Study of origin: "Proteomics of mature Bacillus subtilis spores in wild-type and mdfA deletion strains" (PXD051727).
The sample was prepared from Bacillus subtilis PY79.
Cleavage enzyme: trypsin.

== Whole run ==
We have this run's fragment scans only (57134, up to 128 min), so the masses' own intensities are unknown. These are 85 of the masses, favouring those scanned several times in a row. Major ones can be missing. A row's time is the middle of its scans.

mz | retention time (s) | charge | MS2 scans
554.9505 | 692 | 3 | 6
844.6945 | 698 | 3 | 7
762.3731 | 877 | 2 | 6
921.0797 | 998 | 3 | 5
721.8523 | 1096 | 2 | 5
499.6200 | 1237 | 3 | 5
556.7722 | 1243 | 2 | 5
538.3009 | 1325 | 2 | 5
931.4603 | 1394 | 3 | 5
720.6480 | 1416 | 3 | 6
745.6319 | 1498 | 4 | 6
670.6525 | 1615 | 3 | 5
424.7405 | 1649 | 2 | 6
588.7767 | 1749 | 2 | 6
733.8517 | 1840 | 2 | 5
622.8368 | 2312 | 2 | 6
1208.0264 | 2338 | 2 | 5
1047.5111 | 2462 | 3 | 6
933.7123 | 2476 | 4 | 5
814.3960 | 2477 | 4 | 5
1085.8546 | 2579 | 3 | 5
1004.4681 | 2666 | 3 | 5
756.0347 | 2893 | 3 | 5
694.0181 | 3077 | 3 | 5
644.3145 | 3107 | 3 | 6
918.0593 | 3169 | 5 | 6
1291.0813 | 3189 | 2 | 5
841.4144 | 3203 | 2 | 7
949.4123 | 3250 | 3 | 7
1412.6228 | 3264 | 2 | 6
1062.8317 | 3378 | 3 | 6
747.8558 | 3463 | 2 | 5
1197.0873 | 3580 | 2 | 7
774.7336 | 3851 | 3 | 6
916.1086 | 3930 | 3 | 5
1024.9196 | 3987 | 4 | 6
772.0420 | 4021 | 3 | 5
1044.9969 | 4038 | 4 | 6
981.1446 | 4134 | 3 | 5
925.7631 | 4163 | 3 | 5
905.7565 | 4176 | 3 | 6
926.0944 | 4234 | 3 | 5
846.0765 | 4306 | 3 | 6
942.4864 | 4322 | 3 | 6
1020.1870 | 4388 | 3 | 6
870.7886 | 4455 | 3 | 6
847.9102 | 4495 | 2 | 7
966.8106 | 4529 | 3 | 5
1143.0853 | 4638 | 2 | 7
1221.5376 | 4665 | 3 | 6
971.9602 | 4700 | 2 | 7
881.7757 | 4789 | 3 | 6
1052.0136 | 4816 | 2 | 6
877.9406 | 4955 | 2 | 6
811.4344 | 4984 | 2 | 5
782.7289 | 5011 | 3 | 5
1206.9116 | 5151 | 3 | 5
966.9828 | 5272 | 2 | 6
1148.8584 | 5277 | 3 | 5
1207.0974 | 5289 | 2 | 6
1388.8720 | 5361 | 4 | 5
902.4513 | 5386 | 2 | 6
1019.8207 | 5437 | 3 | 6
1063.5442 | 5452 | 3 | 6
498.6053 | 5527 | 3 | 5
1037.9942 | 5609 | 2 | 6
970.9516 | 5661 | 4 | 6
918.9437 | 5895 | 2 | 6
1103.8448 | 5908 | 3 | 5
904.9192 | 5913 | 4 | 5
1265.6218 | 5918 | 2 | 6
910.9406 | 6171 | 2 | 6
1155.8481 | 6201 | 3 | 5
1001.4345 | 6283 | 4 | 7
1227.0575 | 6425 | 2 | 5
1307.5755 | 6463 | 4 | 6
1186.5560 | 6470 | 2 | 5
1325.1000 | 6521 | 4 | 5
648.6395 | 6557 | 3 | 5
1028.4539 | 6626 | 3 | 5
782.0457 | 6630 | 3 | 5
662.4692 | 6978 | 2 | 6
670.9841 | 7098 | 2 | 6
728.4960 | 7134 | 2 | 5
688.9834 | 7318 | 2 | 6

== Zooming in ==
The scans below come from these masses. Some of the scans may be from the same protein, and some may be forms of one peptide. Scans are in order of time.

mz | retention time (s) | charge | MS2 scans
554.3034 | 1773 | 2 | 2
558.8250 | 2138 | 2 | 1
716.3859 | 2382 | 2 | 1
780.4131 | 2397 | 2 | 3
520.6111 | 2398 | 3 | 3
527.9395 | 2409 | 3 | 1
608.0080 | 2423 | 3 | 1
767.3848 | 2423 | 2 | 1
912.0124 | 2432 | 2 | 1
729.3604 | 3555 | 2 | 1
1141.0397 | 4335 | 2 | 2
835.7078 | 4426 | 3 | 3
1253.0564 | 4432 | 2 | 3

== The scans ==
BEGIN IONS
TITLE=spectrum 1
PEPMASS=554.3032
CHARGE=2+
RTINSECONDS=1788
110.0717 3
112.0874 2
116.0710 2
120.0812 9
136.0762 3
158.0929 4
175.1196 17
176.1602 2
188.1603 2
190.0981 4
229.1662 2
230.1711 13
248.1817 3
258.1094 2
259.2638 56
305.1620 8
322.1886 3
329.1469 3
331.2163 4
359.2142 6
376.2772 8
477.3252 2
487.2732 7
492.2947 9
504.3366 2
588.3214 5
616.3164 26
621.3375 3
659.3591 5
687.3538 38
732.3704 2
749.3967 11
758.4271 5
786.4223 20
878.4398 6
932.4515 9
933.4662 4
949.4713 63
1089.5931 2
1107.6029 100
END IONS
Peak labels: [(112.0874, "Imm-R-NH3"), (120.0812, "Imm-F"), (158.0929, "y1-NH3"), (175.1196, "y1"), (230.1711, "intact tag"), (305.1620, "y2-NH3"), (322.1886, "y2"), (329.1469, "int(QEA)"), (331.2163, "a1"), (359.2142, "b1"), (487.2732, "b2"), (492.2947, "y4"), (588.3214, "a3"), (616.3164, "b3"), (621.3375, "y5"), (659.3591, "a4"), (687.3538, "b4"), (732.3704, "y6-NH3"), (749.3967, "y6"), (758.4271, "a5"), (786.4223, "b5"), (1107.6029, "precursor")]
Possible peptides:
1. (+229.16)-EQEAVFR - 0.99
Protein: Uncharacterized zinc protease YmfH (ymfH, O31766)

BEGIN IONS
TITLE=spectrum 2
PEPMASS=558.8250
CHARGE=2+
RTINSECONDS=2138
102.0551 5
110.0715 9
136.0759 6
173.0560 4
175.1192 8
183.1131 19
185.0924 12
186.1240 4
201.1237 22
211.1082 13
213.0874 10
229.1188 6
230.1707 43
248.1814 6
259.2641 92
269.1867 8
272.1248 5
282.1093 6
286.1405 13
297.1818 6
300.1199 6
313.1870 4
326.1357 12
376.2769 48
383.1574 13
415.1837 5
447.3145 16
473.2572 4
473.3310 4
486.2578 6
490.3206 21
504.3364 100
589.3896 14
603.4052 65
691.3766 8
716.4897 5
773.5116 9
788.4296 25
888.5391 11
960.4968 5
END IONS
Peak labels: [(102.0551, "a1"), (173.0560, "int(DG)"), (201.1237, "a2"), (211.1082, "b2-H2O"), (229.1188, "b2"), (230.1707, "intact tag"), (272.1248, "int(VDG)"), (286.1405, "int(DGL)"), (326.1357, "b3-H2O"), (376.2769, "y1"), (383.1574, "b4-H2O"), (447.3145, "y2"), (504.3364, "y3"), (603.4052, "y4"), (716.4897, "y5"), (773.5116, "y6"), (888.5391, "y7")]
Possible peptides:
1. EVDGLVGAK(+229.16) - 0.99
Protein: Spore cortex-lytic enzyme (sleB, P50739)

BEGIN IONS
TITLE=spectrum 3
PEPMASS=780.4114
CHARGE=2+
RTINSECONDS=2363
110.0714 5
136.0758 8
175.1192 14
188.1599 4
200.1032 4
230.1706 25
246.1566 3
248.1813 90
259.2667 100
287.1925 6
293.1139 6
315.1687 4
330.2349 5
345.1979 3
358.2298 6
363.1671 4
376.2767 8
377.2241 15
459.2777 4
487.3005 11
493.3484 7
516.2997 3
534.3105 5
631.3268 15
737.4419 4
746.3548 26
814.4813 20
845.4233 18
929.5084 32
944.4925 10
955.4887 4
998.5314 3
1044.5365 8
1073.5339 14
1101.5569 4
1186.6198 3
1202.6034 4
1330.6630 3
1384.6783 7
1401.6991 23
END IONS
Peak labels: [(175.1192, "y1"), (230.1706, "intact tag"), (246.1566, "y2"), (287.1925, "b1"), (330.2349, "a2"), (358.2298, "b2"), (459.2777, "b3"), (487.3005, "y4"), (516.2997, "b4"), (631.3268, "b5"), (746.3548, "b6"), (814.4813, "y7"), (845.4233, "b7"), (929.5084, "y8"), (944.4925, "b8"), (1044.5365, "y9"), (1073.5339, "b9"), (1101.5569, "y10"), (1186.6198, "b10"), (1202.6034, "y11")]
Possible peptides:
1. (+229.16)-GATGDDVVELQAR - 0.99
Protein: Spore cortex-lytic enzyme (sleB, P50739)

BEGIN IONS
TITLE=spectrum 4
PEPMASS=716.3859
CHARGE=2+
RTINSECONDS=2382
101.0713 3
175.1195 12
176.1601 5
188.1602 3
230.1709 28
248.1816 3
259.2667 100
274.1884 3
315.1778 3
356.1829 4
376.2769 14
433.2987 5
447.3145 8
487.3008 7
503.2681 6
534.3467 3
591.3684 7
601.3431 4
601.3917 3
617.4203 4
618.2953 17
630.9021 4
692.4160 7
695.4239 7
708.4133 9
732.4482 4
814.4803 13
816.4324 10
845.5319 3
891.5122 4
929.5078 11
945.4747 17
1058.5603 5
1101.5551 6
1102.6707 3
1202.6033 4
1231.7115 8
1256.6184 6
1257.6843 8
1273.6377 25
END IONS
Relative to scan 3, the neutral mass is about 128.05 Da lighter. Recurring here: that scan's y1, y4, y7, y8 and y10. Moved by the same mass: scan 3's b5 to 503.2681 (b3 here), b6 to 618.2953 (b4 here), b8 to 816.4324 (b6 here), b9 to 945.4747 (b7 here), b10 to 1058.5603 (b8 here).
Peak labels: [(101.0713, "Imm-Q"), (175.1195, "y1"), (230.1709, "intact tag"), (487.3008, "y4"), (503.2681, "b3"), (618.2953, "b4"), (814.4803, "y7"), (816.4324, "b6"), (929.5078, "y8"), (945.4747, "b7"), (1058.5603, "b8"), (1101.5551, "y10")]
Possible peptides:
1. (+229.16)-TGDDVVELQAR - 0.99
Protein: Spore cortex-lytic enzyme (sleB, P50739)

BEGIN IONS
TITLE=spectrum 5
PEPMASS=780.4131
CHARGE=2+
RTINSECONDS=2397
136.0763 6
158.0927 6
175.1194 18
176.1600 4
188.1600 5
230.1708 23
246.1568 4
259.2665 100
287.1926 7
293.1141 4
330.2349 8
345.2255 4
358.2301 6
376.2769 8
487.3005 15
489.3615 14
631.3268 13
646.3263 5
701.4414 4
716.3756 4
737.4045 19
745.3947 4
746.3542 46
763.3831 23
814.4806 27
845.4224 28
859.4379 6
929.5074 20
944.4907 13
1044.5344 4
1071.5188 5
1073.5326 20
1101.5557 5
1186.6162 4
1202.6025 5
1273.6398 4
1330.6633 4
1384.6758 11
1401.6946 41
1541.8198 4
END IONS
The same precursor as scan 3. Shared peaks include that scan's y1, y2, y4, y7, y8, y9, y10 and y11.
Peak labels: [(158.0927, "y1-NH3"), (175.1194, "y1"), (230.1708, "intact tag"), (246.1568, "y2"), (287.1926, "b1"), (330.2349, "a2"), (358.2301, "b2"), (487.3005, "y4"), (631.3268, "b5"), (746.3542, "b6"), (814.4806, "y7"), (845.4224, "b7"), (929.5074, "y8"), (944.4907, "b8"), (1044.5344, "y9"), (1073.5326, "b9"), (1101.5557, "y10"), (1186.6162, "b10"), (1202.6025, "y11"), (1273.6398, "y12")]
Possible peptides:
1. (+229.16)-GATGDDVVELQAR - 0.99
Protein: Spore cortex-lytic enzyme (sleB, P50739)

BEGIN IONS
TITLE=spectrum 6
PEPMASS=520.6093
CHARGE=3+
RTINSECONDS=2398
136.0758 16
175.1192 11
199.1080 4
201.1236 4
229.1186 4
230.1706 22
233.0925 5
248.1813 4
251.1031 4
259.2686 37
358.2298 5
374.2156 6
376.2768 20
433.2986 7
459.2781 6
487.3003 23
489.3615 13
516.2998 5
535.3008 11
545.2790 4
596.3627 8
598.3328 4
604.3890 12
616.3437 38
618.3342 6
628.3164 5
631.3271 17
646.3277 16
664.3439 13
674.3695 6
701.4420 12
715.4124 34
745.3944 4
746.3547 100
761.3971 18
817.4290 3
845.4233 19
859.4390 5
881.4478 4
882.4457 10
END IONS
Same neutral mass as scan 3, in a different charge state. Recurring here: that scan's b2, b3, b4, b5, b6, b7, y1 and y4.
Peak labels: [(175.1192, "y1"), (201.1236, "int(VE-CO)"), (229.1186, "int(VE)"), (230.1706, "intact tag"), (358.2298, "b2"), (374.2156, "y3"), (459.2781, "b3"), (487.3003, "y4"), (516.2998, "b4"), (598.3328, "y5-H2O"), (616.3437, "y5"), (628.3164, "y12-H2O 2+"), (631.3271, "b5"), (715.4124, "y6"), (746.3547, "b6"), (817.4290, "a7"), (845.4233, "b7")]
Possible peptides:
1. (+229.16)-GATGDDVVELQAR - 0.90
Protein: Spore cortex-lytic enzyme (sleB, P50739)

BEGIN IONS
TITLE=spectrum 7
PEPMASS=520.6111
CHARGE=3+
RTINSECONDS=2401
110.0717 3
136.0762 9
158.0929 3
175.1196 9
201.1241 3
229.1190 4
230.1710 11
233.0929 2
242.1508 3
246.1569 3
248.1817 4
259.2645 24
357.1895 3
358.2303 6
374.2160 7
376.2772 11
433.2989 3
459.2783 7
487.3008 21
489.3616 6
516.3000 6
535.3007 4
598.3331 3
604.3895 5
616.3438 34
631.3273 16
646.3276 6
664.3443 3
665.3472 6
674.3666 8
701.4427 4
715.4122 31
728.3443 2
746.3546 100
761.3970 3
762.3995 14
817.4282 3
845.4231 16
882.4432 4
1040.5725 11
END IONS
The same neutral mass as scan 5, in a different charge state and at about the same time. The peaks in common include scan 5's b2, b5, b6, b7, y1, y2 and y4.
Peak labels: [(158.0929, "y1-NH3"), (175.1196, "y1"), (201.1241, "int(VE-CO)"), (229.1190, "int(VE)"), (230.1710, "intact tag"), (242.1508, "int(LQ)"), (246.1569, "y2"), (357.1895, "y3-NH3"), (358.2303, "b2"), (374.2160, "y3"), (459.2783, "b3"), (487.3008, "y4"), (516.3000, "b4"), (598.3331, "y5-H2O"), (616.3438, "y5"), (631.3273, "b5"), (715.4122, "y6"), (728.3443, "b6-H2O"), (746.3546, "b6"), (817.4282, "a7"), (845.4231, "b7")]
Possible peptides:
1. (+229.16)-GATGDDVVELQAR - 0.99
Protein: Spore cortex-lytic enzyme (sleB, P50739)

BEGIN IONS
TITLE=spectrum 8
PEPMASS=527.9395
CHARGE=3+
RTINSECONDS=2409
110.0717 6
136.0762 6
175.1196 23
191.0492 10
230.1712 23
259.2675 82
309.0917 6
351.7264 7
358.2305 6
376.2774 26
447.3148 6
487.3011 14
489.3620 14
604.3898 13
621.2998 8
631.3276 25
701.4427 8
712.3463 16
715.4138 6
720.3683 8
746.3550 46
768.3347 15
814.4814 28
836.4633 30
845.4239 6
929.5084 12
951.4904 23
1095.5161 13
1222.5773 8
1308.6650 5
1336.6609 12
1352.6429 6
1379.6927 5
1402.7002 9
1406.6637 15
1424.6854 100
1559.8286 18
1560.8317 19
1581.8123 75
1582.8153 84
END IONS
Compared with scan 5, the neutral mass is about 21.99 Da heavier. Recurring here: that scan's b2, b5, b6, b7, y1 and y4. Shifted by that mass: that scan's b9 to 1095.5161, y7 to 836.4633, y8 to 951.4904.
Peak labels: [(175.1196, "y1"), (230.1712, "intact tag"), (358.2305, "b2"), (487.3011, "y4"), (621.2998, "y5-NH3"), (631.3276, "b5"), (720.3683, "y6-NH3"), (746.3550, "b6"), (836.4633, "y7"), (845.4239, "b7"), (951.4904, "y8"), (1095.5161, "b9"), (1308.6650, "a11"), (1336.6609, "b11"), (1581.8123, "precursor"), (1582.8153, "precursor M+1")]
Possible peptides:
1. (+229.16)-GATGDDVVELQAR, carrying a sodium ion in place of a proton (+21.982 Da) at an undetermined site - 0.90
Protein: Spore cortex-lytic enzyme (sleB, P50739)

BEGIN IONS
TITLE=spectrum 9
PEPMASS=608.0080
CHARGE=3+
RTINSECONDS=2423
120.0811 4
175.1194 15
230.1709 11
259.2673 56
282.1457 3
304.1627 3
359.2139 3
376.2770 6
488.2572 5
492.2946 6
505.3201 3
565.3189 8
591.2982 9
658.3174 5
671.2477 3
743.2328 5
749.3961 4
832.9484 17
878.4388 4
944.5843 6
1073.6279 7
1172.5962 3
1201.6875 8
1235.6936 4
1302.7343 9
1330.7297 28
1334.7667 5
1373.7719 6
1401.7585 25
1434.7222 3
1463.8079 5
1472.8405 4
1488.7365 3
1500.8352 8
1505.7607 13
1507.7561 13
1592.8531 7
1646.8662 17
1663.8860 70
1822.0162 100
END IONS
Against scan 1, the neutral mass is about 714.41 Da heavier. The peaks in common include that scan's b1, y1, y4 and y6. Moved by the same mass: scan 1's b2 to 1201.6875 (b6 here), b3 to 1330.7297 (b7 here), b4 to 1401.7585 (b8 here), b5 to 1500.8352 (b9 here).
Peak labels: [(120.0811, "Imm-F"), (175.1194, "y1"), (230.1709, "intact tag"), (359.2139, "b1"), (488.2572, "b2"), (492.2946, "y4"), (749.3961, "y6"), (878.4388, "y7"), (944.5843, "b4"), (1073.6279, "b5"), (1201.6875, "b6"), (1235.6936, "y8"), (1302.7343, "a7"), (1330.7297, "b7"), (1334.7667, "y9"), (1373.7719, "a8"), (1401.7585, "b8"), (1463.8079, "y10"), (1472.8405, "a9"), (1500.8352, "b9"), (1822.0162, "precursor")]
Possible peptides:
1. (+229.16)-EEVK(+229.16)EQEAVFR - 0.99
Protein: Uncharacterized zinc protease YmfH (ymfH, O31766)

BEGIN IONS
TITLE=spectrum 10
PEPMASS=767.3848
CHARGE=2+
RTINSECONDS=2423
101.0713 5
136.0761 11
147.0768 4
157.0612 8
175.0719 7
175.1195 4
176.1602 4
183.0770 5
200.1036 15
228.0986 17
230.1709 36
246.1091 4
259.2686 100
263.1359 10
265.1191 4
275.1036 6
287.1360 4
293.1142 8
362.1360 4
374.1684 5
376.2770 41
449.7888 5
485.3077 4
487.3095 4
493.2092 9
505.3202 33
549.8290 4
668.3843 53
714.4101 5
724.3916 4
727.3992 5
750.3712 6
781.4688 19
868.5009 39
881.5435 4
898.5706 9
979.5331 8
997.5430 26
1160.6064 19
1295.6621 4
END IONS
Peak labels: [(101.0713, "Imm-Q"), (136.0761, "Imm-Y"), (147.0768, "a2"), (157.0612, "b2-H2O"), (175.0719, "b2"), (200.1036, "int(AQ)"), (228.0986, "b3-H2O"), (230.1709, "intact tag"), (246.1091, "b3"), (265.1191, "int(YE-CO)"), (275.1036, "int(YE-H2O)"), (287.1360, "int(SAQ)"), (293.1142, "int(YE)"), (374.1684, "b4"), (376.2770, "y1"), (487.3095, "y2-H2O"), (505.3202, "y2"), (668.3843, "y3"), (781.4688, "y4"), (868.5009, "y5"), (979.5331, "y6-H2O"), (997.5430, "y6"), (1160.6064, "y7")]
Possible peptides:
1. SSAQYESLYEK(+229.16) - 0.99
Protein: Uncharacterized zinc protease YmfH (ymfH, O31766)

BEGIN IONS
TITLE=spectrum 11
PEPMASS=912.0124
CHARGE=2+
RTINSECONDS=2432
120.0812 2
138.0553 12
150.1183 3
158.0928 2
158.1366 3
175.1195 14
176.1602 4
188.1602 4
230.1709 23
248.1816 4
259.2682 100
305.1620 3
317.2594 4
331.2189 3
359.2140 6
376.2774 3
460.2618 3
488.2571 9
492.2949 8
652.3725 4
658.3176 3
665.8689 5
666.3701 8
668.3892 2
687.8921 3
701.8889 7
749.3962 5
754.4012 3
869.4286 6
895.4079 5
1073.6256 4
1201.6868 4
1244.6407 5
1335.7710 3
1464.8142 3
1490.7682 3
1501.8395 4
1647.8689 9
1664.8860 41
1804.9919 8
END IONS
Peak labels: [(120.0812, "Imm-F"), (158.0928, "y1-NH3"), (175.1195, "y1"), (230.1709, "intact tag"), (305.1620, "y2-NH3"), (331.2189, "a1"), (359.2140, "b1"), (460.2618, "a2"), (488.2571, "b2"), (492.2949, "y4"), (665.8689, "b7 2+"), (666.3701, "b7 2+ M+1"), (749.3962, "y6"), (1073.6256, "b5"), (1201.6868, "b6")]
Possible peptides:
1. (+229.16)-EEVK(+229.16)EQEAVFR selected as M+1 - 0.99
Protein: Uncharacterized zinc protease YmfH (ymfH, O31766)

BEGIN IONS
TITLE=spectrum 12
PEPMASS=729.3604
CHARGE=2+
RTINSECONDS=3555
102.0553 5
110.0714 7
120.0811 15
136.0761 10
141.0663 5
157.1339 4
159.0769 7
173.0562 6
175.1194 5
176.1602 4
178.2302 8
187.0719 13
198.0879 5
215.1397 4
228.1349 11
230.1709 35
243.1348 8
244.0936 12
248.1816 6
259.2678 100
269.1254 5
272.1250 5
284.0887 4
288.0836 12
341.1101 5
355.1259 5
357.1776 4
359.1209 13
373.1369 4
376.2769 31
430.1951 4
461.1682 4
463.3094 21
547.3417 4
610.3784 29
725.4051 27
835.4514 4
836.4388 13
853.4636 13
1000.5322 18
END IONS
Peak labels: [(120.0811, "Imm-F"), (159.0769, "a2"), (173.0562, "int(DG)"), (187.0719, "b2"), (230.1709, "intact tag"), (244.0936, "b3"), (272.1250, "int(GDV)"), (288.0836, "int(DGD)"), (341.1101, "b4-H2O"), (359.1209, "b4"), (376.2769, "y1"), (463.3094, "y2"), (610.3784, "y3"), (725.4051, "y4"), (835.4514, "y5-H2O"), (836.4388, "y5-NH3"), (853.4636, "y5"), (1000.5322, "y6")]
Possible peptides:
1. ADGDVFQDFSK(+229.16) - 0.99
Protein: Uncharacterized zinc protease YmfH (ymfH, O31766)

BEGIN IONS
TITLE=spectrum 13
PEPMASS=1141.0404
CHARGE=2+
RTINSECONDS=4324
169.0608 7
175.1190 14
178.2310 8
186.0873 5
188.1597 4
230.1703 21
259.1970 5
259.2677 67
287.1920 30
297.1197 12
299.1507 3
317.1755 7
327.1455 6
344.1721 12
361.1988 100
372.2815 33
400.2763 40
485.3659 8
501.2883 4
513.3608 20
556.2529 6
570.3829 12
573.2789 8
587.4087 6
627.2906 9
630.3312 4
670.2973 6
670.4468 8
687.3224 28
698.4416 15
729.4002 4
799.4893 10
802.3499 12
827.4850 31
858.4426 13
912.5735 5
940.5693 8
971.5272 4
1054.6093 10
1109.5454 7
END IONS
Peak labels: [(175.1190, "y1"), (186.0873, "int(GQ)"), (230.1703, "intact tag"), (259.1970, "a1"), (287.1920, "b1"), (344.1721, "y2-NH3"), (361.1988, "y2"), (372.2815, "a2"), (400.2763, "b2"), (485.3659, "a3"), (513.3608, "b3"), (556.2529, "y4-NH3"), (570.3829, "b4"), (573.2789, "y4"), (670.2973, "y5-NH3"), (670.4468, "a5"), (687.3224, "y5"), (698.4416, "b5"), (799.4893, "a6"), (802.3499, "y6"), (827.4850, "b6"), (912.5735, "a7"), (940.5693, "b7"), (1054.6093, "b8")]
Possible peptides:
1. (+229.16)-GIIGQEINM(+15.99)YDDNPDWR - 0.99
Protein: Uncharacterized zinc protease YmfH (ymfH, O31766)

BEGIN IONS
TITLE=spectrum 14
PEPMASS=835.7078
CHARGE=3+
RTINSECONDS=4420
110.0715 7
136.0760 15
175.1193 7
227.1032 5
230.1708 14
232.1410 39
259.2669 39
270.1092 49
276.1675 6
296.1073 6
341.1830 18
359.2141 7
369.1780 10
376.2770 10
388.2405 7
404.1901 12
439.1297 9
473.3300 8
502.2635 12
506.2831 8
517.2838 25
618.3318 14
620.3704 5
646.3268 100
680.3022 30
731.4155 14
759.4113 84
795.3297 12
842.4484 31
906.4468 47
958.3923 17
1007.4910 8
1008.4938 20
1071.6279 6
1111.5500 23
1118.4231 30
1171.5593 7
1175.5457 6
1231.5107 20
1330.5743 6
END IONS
Peak labels: [(136.0760, "Imm-Y"), (175.1193, "y1"), (230.1708, "intact tag"), (232.1410, "y2"), (270.1092, "int(PGD)"), (369.1780, "int(PGDV)"), (388.2405, "b2"), (404.1901, "y4"), (439.1297, "int(C(+57.02)YD)"), (517.2838, "b3"), (618.3318, "a4"), (646.3268, "b4"), (680.3022, "y6"), (731.4155, "a5"), (759.4113, "b5"), (795.3297, "y7"), (842.4484, "b6-CH4SO"), (906.4468, "b6"), (958.3923, "y8"), (1111.5500, "b9-CH4SO"), (1118.4231, "y9"), (1175.5457, "b9"), (1231.5107, "y10"), (1330.5743, "y11")]
Possible peptides:
1. (+229.16)-SAEELM(+15.99)PGDVIC(+57.02)YDFEGDGR - 0.99
Protein: Uncharacterized protein YhbB (yhbB, O31589)

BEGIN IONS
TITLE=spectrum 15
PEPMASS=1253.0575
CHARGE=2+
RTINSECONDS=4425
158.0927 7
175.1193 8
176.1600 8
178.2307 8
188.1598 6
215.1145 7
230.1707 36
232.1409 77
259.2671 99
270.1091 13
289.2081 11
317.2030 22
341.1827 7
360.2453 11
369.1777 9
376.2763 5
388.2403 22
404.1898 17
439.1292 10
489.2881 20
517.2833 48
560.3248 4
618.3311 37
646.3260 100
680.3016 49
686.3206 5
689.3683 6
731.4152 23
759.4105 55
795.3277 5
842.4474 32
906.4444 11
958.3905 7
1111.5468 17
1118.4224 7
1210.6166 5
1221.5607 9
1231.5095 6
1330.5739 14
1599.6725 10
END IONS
The same neutral mass as scan 14, in a different charge state and at about the same time. The peaks in common include scan 14's y2, y4, y6, y7, y8, y9, y10 and y11.
Peak labels: [(158.0927, "y1-NH3"), (175.1193, "y1"), (215.1145, "y2-NH3"), (230.1707, "intact tag"), (232.1409, "y2"), (270.1091, "int(PGD)"), (289.2081, "a1"), (317.2030, "b1"), (360.2453, "a2"), (369.1777, "int(PGDV)"), (388.2403, "b2"), (404.1898, "y4"), (439.1292, "int(C(+57.02)YD)"), (489.2881, "a3"), (517.2833, "b3"), (618.3311, "a4"), (646.3260, "b4"), (680.3016, "y6"), (731.4152, "a5"), (759.4105, "b5"), (795.3277, "y7"), (842.4474, "b6-CH4SO"), (906.4444, "b6"), (958.3905, "y8"), (1111.5468, "b9-CH4SO"), (1118.4224, "y9"), (1210.6166, "b10-CH4SO"), (1231.5095, "y10"), (1330.5739, "y11"), (1599.6725, "y14")]
Possible peptides:
1. (+229.16)-SAEELM(+15.99)PGDVIC(+57.02)YDFEGDGR - 0.99
Protein: Uncharacterized protein YhbB (yhbB, O31589)

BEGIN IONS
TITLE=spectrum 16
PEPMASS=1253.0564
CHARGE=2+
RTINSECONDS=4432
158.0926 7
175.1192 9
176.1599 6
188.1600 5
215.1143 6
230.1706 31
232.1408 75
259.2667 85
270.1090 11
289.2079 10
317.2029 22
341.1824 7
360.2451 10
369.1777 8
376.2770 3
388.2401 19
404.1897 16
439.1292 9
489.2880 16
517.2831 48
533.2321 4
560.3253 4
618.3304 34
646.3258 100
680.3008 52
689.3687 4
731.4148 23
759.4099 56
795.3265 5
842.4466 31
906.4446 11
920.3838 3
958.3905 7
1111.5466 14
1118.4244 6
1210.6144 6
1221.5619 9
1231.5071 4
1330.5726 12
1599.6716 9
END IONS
Same precursor as scan 15 and at about the same time. The peaks in common include scan 15's y4, y6, y7, y8, y9, y10, y11 and y14.
Peak labels: [(158.0926, "y1-NH3"), (175.1192, "y1"), (215.1143, "y2-NH3"), (230.1706, "intact tag"), (232.1408, "y2"), (270.1090, "int(PGD)"), (289.2079, "a1"), (317.2029, "b1"), (360.2451, "a2"), (369.1777, "int(PGDV)"), (388.2401, "b2"), (404.1897, "y4"), (439.1292, "int(C(+57.02)YD)"), (489.2880, "a3"), (517.2831, "b3"), (533.2321, "y5"), (618.3304, "a4"), (646.3258, "b4"), (680.3008, "y6"), (731.4148, "a5"), (759.4099, "b5"), (795.3265, "y7"), (842.4466, "b6-CH4SO"), (906.4446, "b6"), (958.3905, "y8"), (1111.5466, "b9-CH4SO"), (1118.4244, "y9"), (1210.6144, "b10-CH4SO"), (1231.5071, "y10"), (1330.5726, "y11"), (1599.6716, "y14")]
Possible peptides:
1. (+229.16)-SAEELM(+15.99)PGDVIC(+57.02)YDFEGDGR - 0.99
Protein: Uncharacterized protein YhbB (yhbB, O31589)

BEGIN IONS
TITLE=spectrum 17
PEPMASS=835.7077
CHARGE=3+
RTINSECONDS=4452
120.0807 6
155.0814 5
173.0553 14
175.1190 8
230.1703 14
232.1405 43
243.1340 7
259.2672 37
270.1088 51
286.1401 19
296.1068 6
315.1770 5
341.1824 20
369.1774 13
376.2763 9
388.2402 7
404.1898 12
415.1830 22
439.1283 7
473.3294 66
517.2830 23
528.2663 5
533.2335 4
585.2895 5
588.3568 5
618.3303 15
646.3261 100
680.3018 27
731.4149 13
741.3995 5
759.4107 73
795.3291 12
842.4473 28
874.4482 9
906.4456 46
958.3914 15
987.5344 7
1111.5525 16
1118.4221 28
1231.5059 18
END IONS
Same precursor as scan 14. Shared peaks include scan 14's y1, y2, y4, y6, y7, y8, y9 and y10.
Peak labels: [(120.0807, "Imm-F"), (155.0814, "int(PG)"), (173.0553, "int(GD)"), (175.1190, "y1"), (230.1703, "intact tag"), (232.1405, "y2"), (243.1340, "int(EL)"), (270.1088, "int(PGD)"), (369.1774, "int(PGDV)"), (388.2402, "b2"), (404.1898, "y4"), (439.1283, "int(C(+57.02)YD)"), (517.2830, "b3"), (533.2335, "y5"), (618.3303, "a4"), (646.3261, "b4"), (680.3018, "y6"), (731.4149, "a5"), (741.3995, "b5-H2O"), (759.4107, "b5"), (795.3291, "y7"), (842.4473, "b6-CH4SO"), (906.4456, "b6"), (958.3914, "y8"), (1111.5525, "b9-CH4SO"), (1118.4221, "y9"), (1231.5059, "y10")]
Possible peptides:
1. (+229.16)-SAEELM(+15.99)PGDVIC(+57.02)YDFEGDGR - 0.99
Protein: Uncharacterized protein YhbB (yhbB, O31589)

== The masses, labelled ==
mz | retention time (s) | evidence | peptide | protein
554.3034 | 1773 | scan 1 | (+229.16)-EQEAVFR | ymfH
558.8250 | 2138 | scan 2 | EVDGLVGAK(+229.16) | sleB
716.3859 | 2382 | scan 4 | (+229.16)-TGDDVVELQAR | sleB
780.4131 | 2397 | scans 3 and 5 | (+229.16)-GATGDDVVELQAR | sleB
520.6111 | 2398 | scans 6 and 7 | (+229.16)-GATGDDVVELQAR | sleB
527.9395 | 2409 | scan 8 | (+229.16)-GATGDDVVELQAR and a sodium ion in place of a proton (+21.982 Da), position not fixed by the fragments | sleB
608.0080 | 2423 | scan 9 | (+229.16)-EEVK(+229.16)EQEAVFR | ymfH
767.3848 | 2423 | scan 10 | SSAQYESLYEK(+229.16) | ymfH
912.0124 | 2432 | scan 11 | (+229.16)-EEVK(+229.16)EQEAVFR selected as M+1 | ymfH
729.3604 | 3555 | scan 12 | ADGDVFQDFSK(+229.16) | ymfH
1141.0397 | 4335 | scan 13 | (+229.16)-GIIGQEINM(+15.99)YDDNPDWR | ymfH
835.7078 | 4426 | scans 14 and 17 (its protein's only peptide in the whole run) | (+229.16)-SAEELM(+15.99)PGDVIC(+57.02)YDFEGDGR | yhbB (rests on one peptide)
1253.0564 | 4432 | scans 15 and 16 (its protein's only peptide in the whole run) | (+229.16)-SAEELM(+15.99)PGDVIC(+57.02)YDFEGDGR | yhbB (rests on one peptide)

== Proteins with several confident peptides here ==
- Scans 1, 9, 10, 11, 12 and 13: 5 peptides of Uncharacterized zinc protease YmfH (ymfH, O31766). These scans cover residues 78-88, 138-154, 236-246 and 294-304 of its 428 residues.
- Scans 2, 3, 4, 5, 6, 7 and 8: 3 peptides of Spore cortex-lytic enzyme (sleB, P50739). These scans cover residues 38-50 and 84-92 of its 305 residues.